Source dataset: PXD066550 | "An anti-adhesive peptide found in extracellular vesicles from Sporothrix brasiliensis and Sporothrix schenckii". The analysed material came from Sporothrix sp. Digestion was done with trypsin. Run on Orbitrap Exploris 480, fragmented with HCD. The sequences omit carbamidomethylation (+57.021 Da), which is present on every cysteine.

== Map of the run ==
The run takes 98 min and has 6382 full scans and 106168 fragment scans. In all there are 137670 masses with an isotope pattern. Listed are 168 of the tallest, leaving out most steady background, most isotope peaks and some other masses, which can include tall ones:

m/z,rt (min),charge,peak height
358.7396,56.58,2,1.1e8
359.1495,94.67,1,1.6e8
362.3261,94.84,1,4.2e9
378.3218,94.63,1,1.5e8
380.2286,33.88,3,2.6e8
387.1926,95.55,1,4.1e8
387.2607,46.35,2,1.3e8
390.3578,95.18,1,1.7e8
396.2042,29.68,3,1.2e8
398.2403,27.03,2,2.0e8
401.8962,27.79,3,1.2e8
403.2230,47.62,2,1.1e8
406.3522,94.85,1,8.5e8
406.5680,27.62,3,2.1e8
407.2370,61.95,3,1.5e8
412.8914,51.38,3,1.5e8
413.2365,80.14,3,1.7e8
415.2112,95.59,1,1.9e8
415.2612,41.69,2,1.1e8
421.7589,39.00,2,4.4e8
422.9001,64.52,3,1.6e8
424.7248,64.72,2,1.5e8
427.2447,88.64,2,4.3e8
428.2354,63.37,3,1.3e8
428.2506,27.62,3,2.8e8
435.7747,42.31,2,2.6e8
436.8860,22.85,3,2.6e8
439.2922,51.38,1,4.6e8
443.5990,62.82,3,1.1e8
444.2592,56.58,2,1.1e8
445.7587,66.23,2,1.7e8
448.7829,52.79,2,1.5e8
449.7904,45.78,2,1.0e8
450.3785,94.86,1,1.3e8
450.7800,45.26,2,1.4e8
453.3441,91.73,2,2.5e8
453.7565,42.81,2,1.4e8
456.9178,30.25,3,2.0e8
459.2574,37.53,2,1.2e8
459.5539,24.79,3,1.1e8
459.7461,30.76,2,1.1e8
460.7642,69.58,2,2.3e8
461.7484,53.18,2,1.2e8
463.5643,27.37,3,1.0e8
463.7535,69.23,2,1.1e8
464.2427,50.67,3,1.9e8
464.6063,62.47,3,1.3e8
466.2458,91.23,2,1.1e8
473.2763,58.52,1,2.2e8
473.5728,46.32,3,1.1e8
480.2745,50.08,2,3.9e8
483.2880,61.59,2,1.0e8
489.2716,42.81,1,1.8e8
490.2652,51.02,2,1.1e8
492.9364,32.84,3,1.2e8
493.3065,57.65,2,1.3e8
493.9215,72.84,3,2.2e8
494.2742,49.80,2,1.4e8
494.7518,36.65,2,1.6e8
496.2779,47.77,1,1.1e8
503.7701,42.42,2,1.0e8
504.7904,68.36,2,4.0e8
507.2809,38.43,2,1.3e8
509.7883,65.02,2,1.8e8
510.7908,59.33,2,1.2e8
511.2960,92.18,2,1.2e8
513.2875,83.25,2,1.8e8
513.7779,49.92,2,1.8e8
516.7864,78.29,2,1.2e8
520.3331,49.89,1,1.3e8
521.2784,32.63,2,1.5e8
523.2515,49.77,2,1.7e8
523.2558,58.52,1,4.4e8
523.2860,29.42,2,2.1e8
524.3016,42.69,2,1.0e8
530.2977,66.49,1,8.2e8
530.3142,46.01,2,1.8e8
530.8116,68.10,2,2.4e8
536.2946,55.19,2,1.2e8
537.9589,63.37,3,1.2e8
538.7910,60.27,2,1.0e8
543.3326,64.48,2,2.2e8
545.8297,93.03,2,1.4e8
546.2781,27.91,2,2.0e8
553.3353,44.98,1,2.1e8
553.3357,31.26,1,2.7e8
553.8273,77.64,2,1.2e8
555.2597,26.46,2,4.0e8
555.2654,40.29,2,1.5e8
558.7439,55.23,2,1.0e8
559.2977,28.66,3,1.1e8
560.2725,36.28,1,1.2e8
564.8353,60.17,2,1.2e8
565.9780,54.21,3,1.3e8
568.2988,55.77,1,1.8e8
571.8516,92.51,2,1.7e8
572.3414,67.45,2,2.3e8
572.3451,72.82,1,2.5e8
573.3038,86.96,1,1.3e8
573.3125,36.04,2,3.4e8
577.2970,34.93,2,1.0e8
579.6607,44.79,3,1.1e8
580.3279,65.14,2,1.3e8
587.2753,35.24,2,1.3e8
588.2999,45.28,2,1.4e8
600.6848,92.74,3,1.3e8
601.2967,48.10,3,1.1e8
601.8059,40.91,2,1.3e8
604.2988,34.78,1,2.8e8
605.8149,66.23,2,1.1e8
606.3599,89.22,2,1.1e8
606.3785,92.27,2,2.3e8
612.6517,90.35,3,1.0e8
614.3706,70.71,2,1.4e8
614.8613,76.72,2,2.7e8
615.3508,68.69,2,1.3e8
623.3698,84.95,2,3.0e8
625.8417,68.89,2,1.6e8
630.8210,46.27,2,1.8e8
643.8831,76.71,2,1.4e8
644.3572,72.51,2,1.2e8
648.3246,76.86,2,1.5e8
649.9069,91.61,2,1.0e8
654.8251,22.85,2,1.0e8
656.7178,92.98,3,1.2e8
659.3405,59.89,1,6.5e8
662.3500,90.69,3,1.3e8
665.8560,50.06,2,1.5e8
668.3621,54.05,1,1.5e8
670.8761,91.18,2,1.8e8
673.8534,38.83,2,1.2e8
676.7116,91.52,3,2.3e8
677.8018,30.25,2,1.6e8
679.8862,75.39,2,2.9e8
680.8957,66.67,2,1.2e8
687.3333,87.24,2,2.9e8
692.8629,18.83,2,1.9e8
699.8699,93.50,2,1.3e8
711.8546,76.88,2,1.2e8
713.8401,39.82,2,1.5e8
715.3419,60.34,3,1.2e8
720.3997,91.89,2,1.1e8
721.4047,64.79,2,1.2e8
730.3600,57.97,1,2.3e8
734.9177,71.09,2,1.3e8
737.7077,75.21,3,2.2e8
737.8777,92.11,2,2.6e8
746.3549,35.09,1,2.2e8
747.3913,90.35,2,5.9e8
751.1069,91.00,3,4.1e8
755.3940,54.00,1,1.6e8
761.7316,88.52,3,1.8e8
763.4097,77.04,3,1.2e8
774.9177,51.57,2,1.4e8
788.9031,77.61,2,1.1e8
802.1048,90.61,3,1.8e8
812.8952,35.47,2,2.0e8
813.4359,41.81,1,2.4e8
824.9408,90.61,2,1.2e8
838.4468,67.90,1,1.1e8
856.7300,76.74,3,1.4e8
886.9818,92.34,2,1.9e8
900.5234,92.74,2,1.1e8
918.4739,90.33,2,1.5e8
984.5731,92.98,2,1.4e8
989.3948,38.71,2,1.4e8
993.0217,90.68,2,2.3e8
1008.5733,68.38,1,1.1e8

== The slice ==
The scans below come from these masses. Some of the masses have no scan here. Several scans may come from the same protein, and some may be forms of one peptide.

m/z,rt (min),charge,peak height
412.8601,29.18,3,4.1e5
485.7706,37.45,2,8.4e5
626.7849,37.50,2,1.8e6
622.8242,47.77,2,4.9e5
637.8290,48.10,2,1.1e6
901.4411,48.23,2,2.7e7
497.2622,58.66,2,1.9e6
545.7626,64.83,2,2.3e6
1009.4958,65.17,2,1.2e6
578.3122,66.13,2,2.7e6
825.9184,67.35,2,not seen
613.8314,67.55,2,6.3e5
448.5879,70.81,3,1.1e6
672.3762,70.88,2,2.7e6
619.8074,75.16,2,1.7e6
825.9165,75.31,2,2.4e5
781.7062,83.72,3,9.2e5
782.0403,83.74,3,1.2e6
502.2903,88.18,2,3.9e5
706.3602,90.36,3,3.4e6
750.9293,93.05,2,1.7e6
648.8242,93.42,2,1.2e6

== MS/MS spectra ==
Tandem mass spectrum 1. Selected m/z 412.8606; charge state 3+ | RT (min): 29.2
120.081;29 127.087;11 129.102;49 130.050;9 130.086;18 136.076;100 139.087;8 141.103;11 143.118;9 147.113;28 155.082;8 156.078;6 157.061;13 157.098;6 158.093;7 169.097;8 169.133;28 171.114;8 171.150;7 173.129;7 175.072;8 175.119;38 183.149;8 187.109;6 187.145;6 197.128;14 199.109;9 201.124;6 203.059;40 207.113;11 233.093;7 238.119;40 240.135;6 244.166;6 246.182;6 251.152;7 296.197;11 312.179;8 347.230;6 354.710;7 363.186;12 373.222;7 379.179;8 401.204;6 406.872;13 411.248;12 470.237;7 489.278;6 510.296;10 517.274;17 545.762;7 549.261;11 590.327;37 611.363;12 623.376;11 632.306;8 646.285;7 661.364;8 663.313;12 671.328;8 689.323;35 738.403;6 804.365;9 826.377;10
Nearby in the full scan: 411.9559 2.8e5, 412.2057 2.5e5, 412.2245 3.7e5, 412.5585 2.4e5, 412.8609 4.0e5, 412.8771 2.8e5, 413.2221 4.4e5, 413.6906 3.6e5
Peak identities: 147.113 is y1 +K, 632.306 is y6, 689.323 is y7 +G, 804.365 is y8 +D, 379.179 is y11+++ +PAY, 199.109 is b2 +TP, 129.102 is y1-H2O, 130.086 is y1-NH3, 671.328 is y7-H2O, 171.114 is a2, 120.081 is imm. F, 136.076 is imm. Y
Leading candidate: TPAYDGFGHGSK
How sure: 90%

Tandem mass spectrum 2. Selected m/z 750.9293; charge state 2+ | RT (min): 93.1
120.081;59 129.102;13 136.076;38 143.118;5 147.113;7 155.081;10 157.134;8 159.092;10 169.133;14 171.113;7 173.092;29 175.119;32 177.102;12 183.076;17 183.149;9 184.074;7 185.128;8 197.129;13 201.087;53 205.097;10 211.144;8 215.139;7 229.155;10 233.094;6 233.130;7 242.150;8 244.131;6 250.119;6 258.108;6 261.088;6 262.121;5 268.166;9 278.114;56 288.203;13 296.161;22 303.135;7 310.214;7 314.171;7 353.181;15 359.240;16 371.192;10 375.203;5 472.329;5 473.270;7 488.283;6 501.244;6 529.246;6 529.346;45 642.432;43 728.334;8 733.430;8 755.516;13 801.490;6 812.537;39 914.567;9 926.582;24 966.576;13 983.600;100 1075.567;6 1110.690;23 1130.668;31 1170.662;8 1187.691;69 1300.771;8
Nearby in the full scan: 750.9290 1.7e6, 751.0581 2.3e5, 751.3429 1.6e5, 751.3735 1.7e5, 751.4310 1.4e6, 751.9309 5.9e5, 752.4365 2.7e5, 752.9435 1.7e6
Peak identities: 175.119 is y1 +R, 288.203 is y2 +I, 359.240 is y3 +A, 472.329 is y4 +L, 529.346 is y5 +G, 642.432 is y6 +L, 755.516 is y7 +L, 812.537 is y8 +G, 926.582 is y9 +N, 983.600 is y10 +G, 1130.668 is y11 +F, 1187.691 is y12 +G, 1300.771 is y13 +L, 201.087 is b2 +EA, 314.171 is b3 +L, 371.192 is b4 +G, 966.576 is y10-NH3, 1170.662 is y12-NH3, 183.076 is b2-H2O, 296.161 is b3-H2O, 353.181 is b4-H2O, 728.334 is b8-H2O, 173.092 is a2, 143.118 is int. LG-CO, 157.134 is int. AL-CO, 171.113 is int. LG, 177.102 is int. GF-CO, 185.128 is int. AL, 205.097 is int. GF, 242.150 is int. ALG, 375.203 is int. LGFG, 120.081 is imm. F
Leading candidate: EALGFGNGLLGLAIR
How sure: 99%

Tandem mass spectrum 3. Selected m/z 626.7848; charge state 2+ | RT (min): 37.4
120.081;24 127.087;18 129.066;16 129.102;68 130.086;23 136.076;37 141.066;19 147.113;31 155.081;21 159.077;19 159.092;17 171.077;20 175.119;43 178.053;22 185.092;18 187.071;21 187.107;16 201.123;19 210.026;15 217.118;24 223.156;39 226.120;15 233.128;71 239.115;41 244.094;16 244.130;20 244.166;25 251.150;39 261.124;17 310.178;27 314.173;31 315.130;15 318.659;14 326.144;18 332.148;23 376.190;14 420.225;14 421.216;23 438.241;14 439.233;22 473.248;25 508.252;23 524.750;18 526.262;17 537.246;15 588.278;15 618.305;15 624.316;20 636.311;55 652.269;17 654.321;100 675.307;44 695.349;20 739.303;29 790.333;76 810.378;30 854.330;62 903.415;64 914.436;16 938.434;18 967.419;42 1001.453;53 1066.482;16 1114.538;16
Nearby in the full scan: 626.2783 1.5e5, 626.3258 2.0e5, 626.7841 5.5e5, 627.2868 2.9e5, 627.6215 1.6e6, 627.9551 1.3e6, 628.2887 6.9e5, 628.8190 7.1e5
Peak identities: 147.113 is y1 +K, 310.178 is y2 +Y, 438.241 is y3 +Q, 624.316 is y4 +W, 695.349 is y5 +A, 810.378 is y6 +D, 938.434 is y7 +Q, 1066.482 is y8 +Q, 187.071 is b2 +AD, 315.130 is b3 +Q, 129.102 is y1-H2O, 130.086 is y1-NH3, 420.225 is y3-H2O, 421.216 is y3-NH3, 524.750 is y8-H2O++, 159.077 is a2, 136.076 is imm. Y, 159.092 is imm. W
Leading candidate: ADQQDAWQYK
How sure: 99%
Probably co-isolated: THSLSQPYLDSDM(+15.99)QSR (3+, m/z 627.62): 175.119 is y1, 239.115 is b2, 326.144 is b3, 439.233 is b4, 526.262 is b5, 537.246 is y4, 652.269 is y5, 654.321 is b6, 739.303 is y6, 854.330 is y7, 914.436 is b8, 967.419 is y8

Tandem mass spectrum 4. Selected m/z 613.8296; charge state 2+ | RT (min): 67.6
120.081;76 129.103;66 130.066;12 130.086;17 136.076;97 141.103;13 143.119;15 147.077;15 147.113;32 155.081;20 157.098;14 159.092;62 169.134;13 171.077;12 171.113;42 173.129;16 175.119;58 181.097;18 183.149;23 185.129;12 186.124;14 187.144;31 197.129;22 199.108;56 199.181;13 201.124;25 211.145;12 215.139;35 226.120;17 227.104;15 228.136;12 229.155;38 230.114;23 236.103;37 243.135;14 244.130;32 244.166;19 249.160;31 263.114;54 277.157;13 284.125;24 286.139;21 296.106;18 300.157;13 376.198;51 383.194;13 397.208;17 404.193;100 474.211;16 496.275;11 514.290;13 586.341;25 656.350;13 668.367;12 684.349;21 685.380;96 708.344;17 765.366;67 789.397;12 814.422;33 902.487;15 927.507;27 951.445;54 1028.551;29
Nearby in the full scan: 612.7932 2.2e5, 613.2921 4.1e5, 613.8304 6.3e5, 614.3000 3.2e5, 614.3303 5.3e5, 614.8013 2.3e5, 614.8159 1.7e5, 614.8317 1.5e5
Peak identities: 175.119 is y1 +R, 685.380 is y6, 814.422 is y7 +E, 927.507 is y8 +L, 1028.551 is y9 +T, 199.108 is b2 +TP, 300.157 is b3 +T, 181.097 is b2-H2O, 171.113 is a2, 226.120 is int. PGA, 284.125 is int. EPG, 397.208 is int. LEPG, 159.092 is imm. W
Leading candidate: TPTLEPGAWVR
How sure: 99%

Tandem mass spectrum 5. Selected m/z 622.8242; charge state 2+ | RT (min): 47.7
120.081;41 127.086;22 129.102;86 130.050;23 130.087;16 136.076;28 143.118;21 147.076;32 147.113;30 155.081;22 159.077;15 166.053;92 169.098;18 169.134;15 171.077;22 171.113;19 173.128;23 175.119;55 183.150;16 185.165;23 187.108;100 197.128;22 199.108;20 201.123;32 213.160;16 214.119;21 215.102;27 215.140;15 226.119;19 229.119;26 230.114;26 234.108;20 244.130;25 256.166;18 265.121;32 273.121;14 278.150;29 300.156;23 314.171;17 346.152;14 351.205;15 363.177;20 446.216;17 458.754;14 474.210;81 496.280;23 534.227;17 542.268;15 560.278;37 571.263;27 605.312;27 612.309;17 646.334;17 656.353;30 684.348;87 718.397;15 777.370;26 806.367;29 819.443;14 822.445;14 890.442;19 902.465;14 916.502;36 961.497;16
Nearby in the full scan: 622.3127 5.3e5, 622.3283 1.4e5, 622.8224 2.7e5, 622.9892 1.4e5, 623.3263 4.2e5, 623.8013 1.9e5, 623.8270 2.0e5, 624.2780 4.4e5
Peak identities: 147.113 is y1 +K, 605.312 is y5, 718.397 is y6 +L, 819.443 is y7 +T, 916.502 is y8 +P, 458.754 is y8++, 215.102 is b2 +DV, 129.102 is y1-H2O, 130.087 is y1-NH3, 187.108 is a2
Leading candidate: DVNPTLEEVTK
How sure: 99%

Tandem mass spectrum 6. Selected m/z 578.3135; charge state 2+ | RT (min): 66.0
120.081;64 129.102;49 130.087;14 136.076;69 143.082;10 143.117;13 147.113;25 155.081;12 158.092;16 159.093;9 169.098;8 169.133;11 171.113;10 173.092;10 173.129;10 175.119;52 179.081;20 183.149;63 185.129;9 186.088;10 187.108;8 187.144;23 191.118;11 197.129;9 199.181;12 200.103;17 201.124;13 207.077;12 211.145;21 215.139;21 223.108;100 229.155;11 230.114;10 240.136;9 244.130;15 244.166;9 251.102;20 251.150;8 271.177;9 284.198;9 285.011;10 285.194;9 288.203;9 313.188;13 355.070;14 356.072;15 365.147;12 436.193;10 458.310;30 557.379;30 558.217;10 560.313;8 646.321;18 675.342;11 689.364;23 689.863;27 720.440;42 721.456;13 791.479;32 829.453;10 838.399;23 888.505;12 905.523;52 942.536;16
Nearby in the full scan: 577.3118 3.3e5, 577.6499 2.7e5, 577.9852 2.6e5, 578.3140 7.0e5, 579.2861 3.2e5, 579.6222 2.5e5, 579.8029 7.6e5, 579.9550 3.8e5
Peak identities: 175.119 is y1 +R, 288.203 is y2 +L, 458.310 is y4 +GI, 557.379 is y5 +V, 720.440 is y6 +Y, 791.479 is y7 +A, 905.523 is y8 +N, 251.102 is b2 +SY, 365.147 is b3 +N, 158.092 is y1-NH3, 271.177 is y2-NH3, 223.108 is a2, 284.198 is int. GIL, 136.076 is imm. Y
Leading candidate: SYNAYVGILR
How sure: 99%

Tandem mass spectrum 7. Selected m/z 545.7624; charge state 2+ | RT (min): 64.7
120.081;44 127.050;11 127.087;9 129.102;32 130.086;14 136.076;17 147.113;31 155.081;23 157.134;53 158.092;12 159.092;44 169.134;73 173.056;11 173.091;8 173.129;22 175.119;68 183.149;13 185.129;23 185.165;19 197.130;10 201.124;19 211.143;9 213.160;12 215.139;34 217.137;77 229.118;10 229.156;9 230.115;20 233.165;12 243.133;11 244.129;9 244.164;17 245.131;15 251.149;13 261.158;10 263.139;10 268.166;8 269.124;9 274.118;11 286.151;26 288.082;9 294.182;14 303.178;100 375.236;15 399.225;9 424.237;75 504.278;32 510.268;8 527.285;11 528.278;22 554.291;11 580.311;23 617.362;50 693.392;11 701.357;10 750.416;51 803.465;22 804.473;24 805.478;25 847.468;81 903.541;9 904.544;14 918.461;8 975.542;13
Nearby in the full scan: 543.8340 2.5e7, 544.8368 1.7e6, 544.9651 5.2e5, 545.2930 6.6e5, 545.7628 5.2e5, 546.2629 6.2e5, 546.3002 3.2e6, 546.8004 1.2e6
Peak identities: 175.119 is y1 +R, 375.236 is y3 +TV, 504.278 is y4 +E, 617.362 is y5 +L, 918.461 is y7 +DW, 173.056 is b2 +GD, 288.082 is b3 +D, 158.092 is y1-NH3, 244.129 is y4-NH3++, 159.092 is imm. W
Leading candidate: GDDWLETVR
How sure: 90%

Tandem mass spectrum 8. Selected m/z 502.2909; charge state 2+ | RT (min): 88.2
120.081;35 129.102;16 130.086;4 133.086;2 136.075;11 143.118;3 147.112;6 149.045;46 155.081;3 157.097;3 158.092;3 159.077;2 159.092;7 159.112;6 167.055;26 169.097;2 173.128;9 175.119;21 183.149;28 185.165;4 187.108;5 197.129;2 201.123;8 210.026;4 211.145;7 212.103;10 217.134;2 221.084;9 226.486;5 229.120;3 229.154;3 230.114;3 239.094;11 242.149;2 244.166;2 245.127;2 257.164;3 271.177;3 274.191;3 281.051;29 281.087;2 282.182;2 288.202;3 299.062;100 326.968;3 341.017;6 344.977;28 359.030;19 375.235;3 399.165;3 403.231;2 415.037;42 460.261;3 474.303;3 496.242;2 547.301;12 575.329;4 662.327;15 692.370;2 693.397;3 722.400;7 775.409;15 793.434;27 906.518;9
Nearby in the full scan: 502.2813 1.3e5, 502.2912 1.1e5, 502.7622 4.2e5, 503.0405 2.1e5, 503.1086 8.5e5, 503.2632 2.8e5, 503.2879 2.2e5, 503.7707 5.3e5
Peak identities: 175.119 is y1 +R, 288.202 is y2 +L, 575.329 is y4 +WT, 722.400 is y5 +F, 793.434 is y6 +A, 906.518 is y7 +I, 211.145 is b2 +PI, 282.182 is b3 +A, 158.092 is y1-NH3, 271.177 is y2-NH3, 183.149 is a2, 120.081 is imm. F, 159.092 is imm. W
Leading candidate: PIAFWTLR
How sure: 99%

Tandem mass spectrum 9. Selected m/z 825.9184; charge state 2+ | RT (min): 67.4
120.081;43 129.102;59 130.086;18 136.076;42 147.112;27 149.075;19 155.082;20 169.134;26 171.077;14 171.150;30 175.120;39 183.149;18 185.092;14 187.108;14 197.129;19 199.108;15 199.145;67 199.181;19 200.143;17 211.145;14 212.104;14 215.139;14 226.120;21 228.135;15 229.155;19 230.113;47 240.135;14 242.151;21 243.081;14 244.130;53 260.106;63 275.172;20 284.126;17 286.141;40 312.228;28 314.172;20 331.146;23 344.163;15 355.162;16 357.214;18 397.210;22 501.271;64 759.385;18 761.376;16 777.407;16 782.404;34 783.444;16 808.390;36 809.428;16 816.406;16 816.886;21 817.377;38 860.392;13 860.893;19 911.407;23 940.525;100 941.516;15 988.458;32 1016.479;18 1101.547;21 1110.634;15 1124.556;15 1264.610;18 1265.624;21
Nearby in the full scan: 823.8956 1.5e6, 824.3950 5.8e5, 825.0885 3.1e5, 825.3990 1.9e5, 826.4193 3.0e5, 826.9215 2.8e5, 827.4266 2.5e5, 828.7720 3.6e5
Peak identities: 147.112 is y1 +K, 275.172 is y2 +Q, 501.271 is y4 +PE, 777.407 is y6 +YL, 1124.556 is y9 +M(+15.99)SL, 260.106 is b2 +MQ, 331.146 is b3 +A, 129.102 is y1-H2O, 130.086 is y1-NH3, 243.081 is b2-NH3, 136.076 is imm. Y
Leading candidate: MQAPVM(+15.99)SLYLPEQK
How sure: 99%

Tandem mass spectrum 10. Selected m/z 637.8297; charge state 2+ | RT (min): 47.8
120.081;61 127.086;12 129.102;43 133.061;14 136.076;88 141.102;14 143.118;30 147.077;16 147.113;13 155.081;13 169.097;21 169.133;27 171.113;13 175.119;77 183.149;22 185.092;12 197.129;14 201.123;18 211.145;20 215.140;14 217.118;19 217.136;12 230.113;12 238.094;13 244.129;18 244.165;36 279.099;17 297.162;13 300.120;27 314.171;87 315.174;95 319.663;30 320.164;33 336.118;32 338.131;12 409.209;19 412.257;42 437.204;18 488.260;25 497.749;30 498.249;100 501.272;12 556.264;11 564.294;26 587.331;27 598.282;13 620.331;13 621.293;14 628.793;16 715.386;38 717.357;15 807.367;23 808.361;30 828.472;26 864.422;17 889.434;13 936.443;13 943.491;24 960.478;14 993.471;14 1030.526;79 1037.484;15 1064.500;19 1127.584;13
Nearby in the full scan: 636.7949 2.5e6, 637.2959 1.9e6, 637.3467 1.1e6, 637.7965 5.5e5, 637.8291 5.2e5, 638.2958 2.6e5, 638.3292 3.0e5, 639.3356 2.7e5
Peak identities: 175.119 is y1 +R, 488.260 is y4 +NAQ, 587.331 is y5 +V, 715.386 is y6 +Q, 828.472 is y7 +L, 943.491 is y8 +D, 1030.526 is y9 +S, 1127.584 is y10 +P, 564.294 is y10++, 217.136 is a2, 300.120 is int. PSD, 120.081 is imm. F
Leading candidate: FPSDLQVNAQR
How sure: 99%

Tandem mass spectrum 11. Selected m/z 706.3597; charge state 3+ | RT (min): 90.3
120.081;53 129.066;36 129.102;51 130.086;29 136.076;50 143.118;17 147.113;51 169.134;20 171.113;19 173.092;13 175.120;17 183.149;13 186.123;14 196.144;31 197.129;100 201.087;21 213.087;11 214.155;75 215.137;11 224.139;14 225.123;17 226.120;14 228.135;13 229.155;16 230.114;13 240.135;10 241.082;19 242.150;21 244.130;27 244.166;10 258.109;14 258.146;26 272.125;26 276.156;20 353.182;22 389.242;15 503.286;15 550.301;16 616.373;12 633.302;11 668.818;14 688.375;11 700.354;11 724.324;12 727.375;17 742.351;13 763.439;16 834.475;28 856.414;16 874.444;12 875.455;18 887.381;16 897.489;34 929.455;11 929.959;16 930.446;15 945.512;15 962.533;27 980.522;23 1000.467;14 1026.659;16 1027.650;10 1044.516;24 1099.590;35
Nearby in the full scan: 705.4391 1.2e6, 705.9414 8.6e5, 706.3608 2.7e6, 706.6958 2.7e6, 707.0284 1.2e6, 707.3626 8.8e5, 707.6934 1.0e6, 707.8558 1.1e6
Peak identities: 147.113 is y1 +K, 276.156 is y2 +E, 389.242 is y3 +L, 503.286 is y4 +N, 616.373 is y5 +L, 763.439 is y6 +F, 834.475 is y7 +A, 962.533 is y8 +Q, 1099.590 is y9 +H, 550.301 is y9++, 688.375 is y11++ +YL, 874.444 is y14++ +EEN, 242.150 is b2 +QI, 742.351 is b6, 129.102 is y1-H2O, 130.086 is y1-NH3, 258.146 is y2-H2O, 945.512 is y8-NH3, 929.455 is y15-H2O++, 929.959 is y15-NH3++, 224.139 is b2-H2O, 225.123 is b2-NH3, 353.182 is b3-NH3, 724.324 is b6-H2O, 887.381 is b7-H2O, 1000.467 is b8-H2O, 633.302 is b10-H2O++, 668.818 is b11-H2O++, 856.414 is b14-NH3++, 214.155 is a2, 700.354 is prec-H2O+++, 228.135 is int. LN, 230.114 is int. QE-CO, 258.109 is int. QE, 120.081 is imm. F, 136.076 is imm. Y
Leading candidate: QIQEENYLHQAFLNLEK
How sure: 99%

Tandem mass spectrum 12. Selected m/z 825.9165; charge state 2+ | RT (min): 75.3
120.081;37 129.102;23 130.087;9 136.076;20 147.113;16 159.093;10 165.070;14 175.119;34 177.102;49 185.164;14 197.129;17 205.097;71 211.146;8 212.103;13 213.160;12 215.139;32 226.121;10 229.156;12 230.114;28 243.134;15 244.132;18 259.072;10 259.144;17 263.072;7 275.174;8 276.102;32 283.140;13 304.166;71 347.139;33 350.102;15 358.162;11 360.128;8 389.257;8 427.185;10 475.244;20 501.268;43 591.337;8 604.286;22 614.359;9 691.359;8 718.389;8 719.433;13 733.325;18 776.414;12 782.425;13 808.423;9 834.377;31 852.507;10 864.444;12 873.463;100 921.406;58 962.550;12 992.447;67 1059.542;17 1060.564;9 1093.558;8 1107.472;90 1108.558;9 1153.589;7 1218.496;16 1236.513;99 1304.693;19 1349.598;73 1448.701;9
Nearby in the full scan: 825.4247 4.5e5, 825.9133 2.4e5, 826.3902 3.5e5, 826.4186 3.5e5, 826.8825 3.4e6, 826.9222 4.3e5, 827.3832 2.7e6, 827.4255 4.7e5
Same precursor as scan 9, but 8 min later. A modification may sit on another residue here, which would move the fragments between the two sites. Shared peaks include scan 9's y1, y2 and y4.
Peak identities: 147.113 is y1 +K, 275.174 is y2 +Q, 501.268 is y4 +PE, 1304.693 is y11, 276.102 is b2 +M(+15.99)Q, 347.139 is b3 +A, 129.102 is y1-H2O, 130.087 is y1-NH3, 212.103 is b2-CH4SO, 259.072 is b2-NH3, 283.140 is b3-CH4SO, 136.076 is imm. Y
Leading candidate: M(+15.99)QAPVMSLYLPEQK
How sure: 99%

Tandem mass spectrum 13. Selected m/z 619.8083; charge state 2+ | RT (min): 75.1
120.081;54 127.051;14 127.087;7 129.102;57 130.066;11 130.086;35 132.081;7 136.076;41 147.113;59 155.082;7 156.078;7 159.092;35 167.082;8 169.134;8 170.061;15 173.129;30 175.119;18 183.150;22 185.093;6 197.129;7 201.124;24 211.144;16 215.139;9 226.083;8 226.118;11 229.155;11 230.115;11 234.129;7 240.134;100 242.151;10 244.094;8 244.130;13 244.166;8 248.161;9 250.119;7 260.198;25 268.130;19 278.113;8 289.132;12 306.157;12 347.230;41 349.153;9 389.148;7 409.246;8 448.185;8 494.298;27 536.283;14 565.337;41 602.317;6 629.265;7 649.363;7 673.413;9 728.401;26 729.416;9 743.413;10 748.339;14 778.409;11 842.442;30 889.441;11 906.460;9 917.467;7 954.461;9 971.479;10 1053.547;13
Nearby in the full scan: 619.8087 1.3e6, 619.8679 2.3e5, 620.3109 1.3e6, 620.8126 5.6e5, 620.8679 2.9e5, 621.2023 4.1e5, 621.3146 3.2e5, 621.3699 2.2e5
Peak identities: none made
Leading candidate: no confident match

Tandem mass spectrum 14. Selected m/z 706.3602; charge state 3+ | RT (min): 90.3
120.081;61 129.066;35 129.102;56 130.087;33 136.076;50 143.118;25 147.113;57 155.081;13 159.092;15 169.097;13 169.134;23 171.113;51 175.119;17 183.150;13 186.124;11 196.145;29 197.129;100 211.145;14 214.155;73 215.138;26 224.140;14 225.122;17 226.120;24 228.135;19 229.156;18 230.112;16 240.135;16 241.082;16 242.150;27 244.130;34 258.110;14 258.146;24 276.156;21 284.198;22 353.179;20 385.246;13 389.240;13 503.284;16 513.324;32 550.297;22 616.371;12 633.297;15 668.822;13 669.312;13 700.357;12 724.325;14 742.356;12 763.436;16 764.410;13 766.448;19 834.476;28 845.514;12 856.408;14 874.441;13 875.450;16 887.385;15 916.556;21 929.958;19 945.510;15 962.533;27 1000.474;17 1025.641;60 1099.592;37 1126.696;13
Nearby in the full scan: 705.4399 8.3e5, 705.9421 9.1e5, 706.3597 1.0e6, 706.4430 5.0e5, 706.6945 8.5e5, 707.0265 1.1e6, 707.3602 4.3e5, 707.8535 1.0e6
Same precursor as scan 11 and at about the same time. The peaks in common include scan 11's y4, y5, y6, y7, y8, y9, y9++ and y14++.
Peak identities: 147.113 is y1 +K, 276.156 is y2 +E, 389.240 is y3 +L, 503.284 is y4 +N, 616.371 is y5 +L, 763.436 is y6 +F, 834.476 is y7 +A, 962.533 is y8 +Q, 1099.592 is y9 +H, 550.297 is y9++, 874.441 is y14++, 242.150 is b2 +QI, 129.102 is y1-H2O, 130.087 is y1-NH3, 258.146 is y2-H2O, 945.510 is y8-NH3, 929.958 is y15-NH3++, 224.140 is b2-H2O, 225.122 is b2-NH3, 353.179 is b3-NH3, 724.325 is b6-H2O, 887.385 is b7-H2O, 1000.474 is b8-H2O, 633.297 is b10-H2O++, 668.822 is b11-H2O++, 669.312 is b11-NH3++, 742.356 is b12-H2O++, 856.408 is b14-NH3++, 214.155 is a2, 700.357 is prec-H2O+++, 228.135 is int. LN, 230.112 is int. QE-CO, 258.110 is int. QE, 120.081 is imm. F, 136.076 is imm. Y
Leading candidate: QIQEENYLHQAFLNLEK
How sure: 99%

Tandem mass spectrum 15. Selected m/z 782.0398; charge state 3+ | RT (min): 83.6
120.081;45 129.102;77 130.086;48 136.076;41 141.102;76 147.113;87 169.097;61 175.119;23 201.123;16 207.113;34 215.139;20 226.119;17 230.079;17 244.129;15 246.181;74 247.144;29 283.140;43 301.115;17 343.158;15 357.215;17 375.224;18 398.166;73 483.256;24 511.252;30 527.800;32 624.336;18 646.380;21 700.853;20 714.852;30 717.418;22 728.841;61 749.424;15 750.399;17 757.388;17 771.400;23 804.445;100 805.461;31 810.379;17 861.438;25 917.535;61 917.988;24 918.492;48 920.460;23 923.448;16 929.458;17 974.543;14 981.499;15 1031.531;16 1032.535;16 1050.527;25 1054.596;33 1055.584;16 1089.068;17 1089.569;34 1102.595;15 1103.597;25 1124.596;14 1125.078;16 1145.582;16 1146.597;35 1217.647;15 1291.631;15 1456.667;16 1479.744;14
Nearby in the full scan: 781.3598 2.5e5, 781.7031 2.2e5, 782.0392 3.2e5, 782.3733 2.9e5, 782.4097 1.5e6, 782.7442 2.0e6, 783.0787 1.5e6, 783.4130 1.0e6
Peak identities: 175.119 is y1 +R, 923.448 is y7, 1456.667 is y12, 728.841 is y12++, 810.379 is y13++ +Y, 207.113 is a2, 120.081 is imm. F, 136.076 is imm. Y
Leading candidate: SFQFITYPGQNHFACQEIR as its M+1 isotope
How sure: 45%
Other possibilities: none of these 55%

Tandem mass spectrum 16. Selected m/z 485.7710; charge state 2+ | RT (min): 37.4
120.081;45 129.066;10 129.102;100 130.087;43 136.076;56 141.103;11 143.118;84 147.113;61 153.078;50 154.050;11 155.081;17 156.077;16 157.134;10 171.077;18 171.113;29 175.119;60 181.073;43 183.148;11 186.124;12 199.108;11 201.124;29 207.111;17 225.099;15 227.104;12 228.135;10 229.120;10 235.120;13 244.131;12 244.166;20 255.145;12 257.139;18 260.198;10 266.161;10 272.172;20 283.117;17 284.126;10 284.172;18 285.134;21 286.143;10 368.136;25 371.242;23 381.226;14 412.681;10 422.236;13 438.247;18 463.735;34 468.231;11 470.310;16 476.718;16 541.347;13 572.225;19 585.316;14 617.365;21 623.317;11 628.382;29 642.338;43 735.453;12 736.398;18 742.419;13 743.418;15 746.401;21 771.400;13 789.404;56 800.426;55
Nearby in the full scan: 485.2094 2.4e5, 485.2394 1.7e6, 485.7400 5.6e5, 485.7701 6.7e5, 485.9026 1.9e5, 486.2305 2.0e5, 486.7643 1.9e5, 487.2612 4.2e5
Peak identities: 175.119 is y1 +R, 272.172 is y2 +P, 371.242 is y3 +V, 470.310 is y4 +V, 541.347 is y5 +A, 628.382 is y6 +S, 800.426 is y8 +GD, 171.113 is b2 +GL, 228.135 is b3 +G, 255.145 is y2-NH3, 143.118 is a2, 286.143 is int. LGD
Leading candidate: GLGDSAVVPR
How sure: 99%

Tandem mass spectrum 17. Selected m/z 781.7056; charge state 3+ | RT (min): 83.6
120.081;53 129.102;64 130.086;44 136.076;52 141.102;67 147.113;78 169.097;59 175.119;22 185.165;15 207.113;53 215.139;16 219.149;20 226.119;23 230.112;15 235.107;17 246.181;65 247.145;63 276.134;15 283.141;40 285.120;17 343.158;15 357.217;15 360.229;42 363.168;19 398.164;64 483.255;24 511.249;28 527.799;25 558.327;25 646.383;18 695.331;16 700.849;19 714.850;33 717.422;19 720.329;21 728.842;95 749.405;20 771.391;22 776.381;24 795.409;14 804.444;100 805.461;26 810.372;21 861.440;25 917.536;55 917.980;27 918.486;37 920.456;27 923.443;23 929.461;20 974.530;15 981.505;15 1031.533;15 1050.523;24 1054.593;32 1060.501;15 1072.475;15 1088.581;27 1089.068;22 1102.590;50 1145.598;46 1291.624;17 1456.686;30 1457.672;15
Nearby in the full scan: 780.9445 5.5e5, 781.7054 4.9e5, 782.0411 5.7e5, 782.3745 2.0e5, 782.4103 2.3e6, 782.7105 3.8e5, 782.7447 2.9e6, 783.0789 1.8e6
Peak identities: 175.119 is y1 +R, 776.381 is y6, 923.443 is y7 +F, 1060.501 is y8 +H, 1456.686 is y12, 728.842 is y12++, 810.372 is y13++ +Y, 235.107 is b2 +SF, 363.168 is b3 +Q, 720.329 is y12-NH3++, 207.113 is a2, 283.141 is int. PGQ, 120.081 is imm. F, 136.076 is imm. Y
Leading candidate: SFQFITYPGQNHFACQEIR
How sure: 90%

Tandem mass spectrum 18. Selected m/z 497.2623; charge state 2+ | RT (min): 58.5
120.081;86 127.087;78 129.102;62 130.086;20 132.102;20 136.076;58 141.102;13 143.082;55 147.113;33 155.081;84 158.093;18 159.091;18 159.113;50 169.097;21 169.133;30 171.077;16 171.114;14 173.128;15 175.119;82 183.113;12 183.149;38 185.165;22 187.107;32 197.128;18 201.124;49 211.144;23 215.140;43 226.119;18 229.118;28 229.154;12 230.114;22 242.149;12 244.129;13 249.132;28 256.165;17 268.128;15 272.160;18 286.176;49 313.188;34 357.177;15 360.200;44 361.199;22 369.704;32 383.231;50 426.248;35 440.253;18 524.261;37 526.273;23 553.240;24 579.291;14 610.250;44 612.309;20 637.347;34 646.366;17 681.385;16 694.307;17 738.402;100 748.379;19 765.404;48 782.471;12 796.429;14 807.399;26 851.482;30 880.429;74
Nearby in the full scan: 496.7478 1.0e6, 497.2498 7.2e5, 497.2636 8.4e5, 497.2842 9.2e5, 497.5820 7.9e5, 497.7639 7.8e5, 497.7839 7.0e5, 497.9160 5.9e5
Peak identities: 175.119 is y1 +R, 361.199 is y2 +W, 524.261 is y3 +Y, 637.347 is y4 +L, 765.404 is y5 +Q, 880.429 is y6 +D, 229.118 is b2 +ID, 357.177 is b3 +Q, 158.093 is y1-NH3, 748.379 is y5-NH3, 201.124 is a2, 136.076 is imm. Y, 159.091 is imm. W
Leading candidate: IDQLYWR
How sure: 99%

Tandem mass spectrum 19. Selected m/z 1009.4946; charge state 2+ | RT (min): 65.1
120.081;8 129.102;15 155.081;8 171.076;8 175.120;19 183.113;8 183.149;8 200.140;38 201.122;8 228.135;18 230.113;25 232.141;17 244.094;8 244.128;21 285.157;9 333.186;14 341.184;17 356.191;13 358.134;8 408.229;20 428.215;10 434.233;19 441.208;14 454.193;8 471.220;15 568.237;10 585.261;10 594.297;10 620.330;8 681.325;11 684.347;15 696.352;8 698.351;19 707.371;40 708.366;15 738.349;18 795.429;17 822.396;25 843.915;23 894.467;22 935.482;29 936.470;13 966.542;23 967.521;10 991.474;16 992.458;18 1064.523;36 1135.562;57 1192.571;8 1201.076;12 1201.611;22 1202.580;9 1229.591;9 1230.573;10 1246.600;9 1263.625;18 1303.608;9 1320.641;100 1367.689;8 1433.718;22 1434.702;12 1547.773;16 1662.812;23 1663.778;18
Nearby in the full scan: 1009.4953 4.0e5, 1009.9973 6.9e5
Peak identities: 175.120 is y1 +R, 232.141 is y2 +G, 333.186 is y3 +T, 620.330 is y6 +SLS, 707.371 is y7 +S, 822.396 is y8 +D, 935.482 is y9 +L, 1064.523 is y10 +E, 1135.562 is y11 +A, 1263.625 is y12 +Q, 1320.641 is y13 +G, 1433.718 is y14 +L, 1547.773 is y15 +N, 1662.812 is y16 +D, 228.135 is b2 +NL, 356.191 is b3 +Q, 471.220 is b4 +D, 585.261 is b5 +N, 698.351 is b6 +L, 1246.600 is y12-NH3, 1303.608 is y13-NH3, 708.366 is y14-H2O++, 454.193 is b4-NH3, 568.237 is b5-NH3, 681.325 is b6-NH3, 738.349 is b7-NH3, 936.470 is b9-H2O, 200.140 is a2, 183.113 is int. SL-H2O, 201.122 is int. SL, 244.094 is int. QD, 285.157 is int. NLG, 358.134 is int. QDN
Leading candidate: NLQDNLGQAELDSSLSTGR
How sure: 99%

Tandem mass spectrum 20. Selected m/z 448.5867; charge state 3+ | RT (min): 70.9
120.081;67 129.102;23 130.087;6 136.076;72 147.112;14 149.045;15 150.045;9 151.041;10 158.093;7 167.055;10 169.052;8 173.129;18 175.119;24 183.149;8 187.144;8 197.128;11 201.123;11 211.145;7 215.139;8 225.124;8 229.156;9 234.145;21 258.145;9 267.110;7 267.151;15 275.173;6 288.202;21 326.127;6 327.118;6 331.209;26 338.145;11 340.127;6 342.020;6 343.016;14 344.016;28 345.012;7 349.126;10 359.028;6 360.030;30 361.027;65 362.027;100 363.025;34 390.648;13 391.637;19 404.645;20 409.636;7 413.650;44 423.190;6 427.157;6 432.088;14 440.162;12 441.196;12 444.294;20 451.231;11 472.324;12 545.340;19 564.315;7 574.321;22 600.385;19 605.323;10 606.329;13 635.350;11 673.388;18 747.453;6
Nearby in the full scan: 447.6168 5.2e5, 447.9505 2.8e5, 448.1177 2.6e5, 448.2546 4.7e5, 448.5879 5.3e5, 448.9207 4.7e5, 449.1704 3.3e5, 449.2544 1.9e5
Peak identities: 147.112 is y1 +K, 275.173 is y2 +Q, 574.321 is y5 +GEI, 673.388 is y6 +V, 129.102 is y1-H2O, 130.087 is y1-NH3, 258.145 is y2-NH3, 225.124 is b2-H2O, 441.196 is b4-H2O, 215.139 is a2
Leading candidate: ELESIVVGEIQK
How sure: 90%

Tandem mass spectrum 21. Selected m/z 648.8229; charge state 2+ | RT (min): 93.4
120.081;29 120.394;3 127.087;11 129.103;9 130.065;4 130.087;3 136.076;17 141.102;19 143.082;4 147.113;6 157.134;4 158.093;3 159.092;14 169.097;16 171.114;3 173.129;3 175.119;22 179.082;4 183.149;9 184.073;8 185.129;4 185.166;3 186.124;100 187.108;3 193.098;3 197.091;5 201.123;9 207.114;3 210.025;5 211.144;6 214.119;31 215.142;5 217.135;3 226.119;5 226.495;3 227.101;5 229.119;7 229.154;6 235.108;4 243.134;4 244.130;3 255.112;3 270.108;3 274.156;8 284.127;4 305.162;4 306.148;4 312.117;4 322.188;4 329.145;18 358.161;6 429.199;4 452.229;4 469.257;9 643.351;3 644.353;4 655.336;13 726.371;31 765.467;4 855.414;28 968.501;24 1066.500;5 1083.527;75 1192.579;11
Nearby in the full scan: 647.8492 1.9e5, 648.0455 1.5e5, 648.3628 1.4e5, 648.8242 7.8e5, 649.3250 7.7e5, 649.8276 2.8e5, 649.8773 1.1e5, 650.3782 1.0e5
Peak identities: 175.119 is y1 +R, 322.188 is y2 +F, 469.257 is y3 +F, 655.336 is y4 +W, 726.371 is y5 +A, 855.414 is y6 +E, 968.501 is y7 +L, 1083.527 is y8 +D, 214.119 is b2 +NV, 329.145 is b3 +D, 158.093 is y1-NH3, 305.162 is y2-NH3, 452.229 is y3-NH3, 1066.500 is y8-NH3, 197.091 is b2-NH3, 312.117 is b3-NH3, 186.124 is a2, 201.123 is int. DL-CO, 229.119 is int. DL, 243.134 is int. LE, 358.161 is int. DLE, 429.199 is int. DLEA, 120.081 is imm. F, 159.092 is imm. W
Leading candidate: NVDLEAWFFR
How sure: 99%

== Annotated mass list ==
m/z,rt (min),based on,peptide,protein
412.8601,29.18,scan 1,TPAYDGFGHGSK,SPT5
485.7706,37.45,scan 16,GLGDSAVVPR,SPT5
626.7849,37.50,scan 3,ADQQDAWQYK,Glycosyl transferase CAP10 domain-containing protein (A0ABP0AQJ8)
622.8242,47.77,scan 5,DVNPTLEEVTK,SPT5
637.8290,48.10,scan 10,FPSDLQVNAQR,SLM2
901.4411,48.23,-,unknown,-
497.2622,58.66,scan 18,IDQLYWR,Glycosyl transferase CAP10 domain-containing protein (A0ABP0AQJ8)
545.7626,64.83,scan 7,GDDWLETVR,Glycosyl transferase CAP10 domain-containing protein (A0ABP0AQJ8)
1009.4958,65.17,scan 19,NLQDNLGQAELDSSLSTGR,SLM2
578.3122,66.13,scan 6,SYNAYVGILR,SLM2
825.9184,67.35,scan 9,MQAPVM(+15.99)SLYLPEQK,SLM2
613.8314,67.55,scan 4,TPTLEPGAWVR,SPT5
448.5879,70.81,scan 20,ELESIVVGEIQK,SLM2
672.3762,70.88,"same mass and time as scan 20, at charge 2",ELESIVVGEIQK,SLM2
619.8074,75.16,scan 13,unknown,-
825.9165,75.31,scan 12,M(+15.99)QAPVMSLYLPEQK,SLM2
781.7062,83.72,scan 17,SFQFITYPGQNHFACQEIR,SLM2
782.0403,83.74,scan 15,SFQFITYPGQNHFACQEIR as its M+1 isotope (only a guess),"SLM2, if the peptide is right"
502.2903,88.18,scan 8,PIAFWTLR,NRP1
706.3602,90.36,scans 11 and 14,QIQEENYLHQAFLNLEK,SLM2
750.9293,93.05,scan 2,EALGFGNGLLGLAIR,Glycosyl transferase CAP10 domain-containing protein (A0ABP0AQJ8)
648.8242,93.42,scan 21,NVDLEAWFFR,a variant or close relative of Glycosyl transferase CAP10 domain-containing protein (A0ABP0AQJ8)

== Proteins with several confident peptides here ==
- Scans 1, 4, 5 and 16: 4 peptides of Transcription elongation factor SPT5 (SPT5, A0ABP0CYA7, Sporothrix eucalyptigena). These scans cover residues 246-255, 360-370, 486-496 and 958-969 of its 1117 residues.
- Scans 2, 3, 7, 18 and 21: 5 peptides of Glycosyl transferase CAP10 domain-containing protein (SEUCBS140593_000518, A0ABP0AQJ8, Sporothrix eucalyptigena) or of its close relatives.
- Scans 6, 9, 10, 11, 12, 14, 17, 19 and 20: 7 peptides of Phosphatidylinositol 4,5-bisphosphate-binding protein (SLM2, A0ABP0B418, Sporothrix eucalyptigena). These scans cover residues 392-410, 427-443, 447-468, 513-531, 566-579 and 748-758 of its 1094 residues. Scan 15 may belong here too.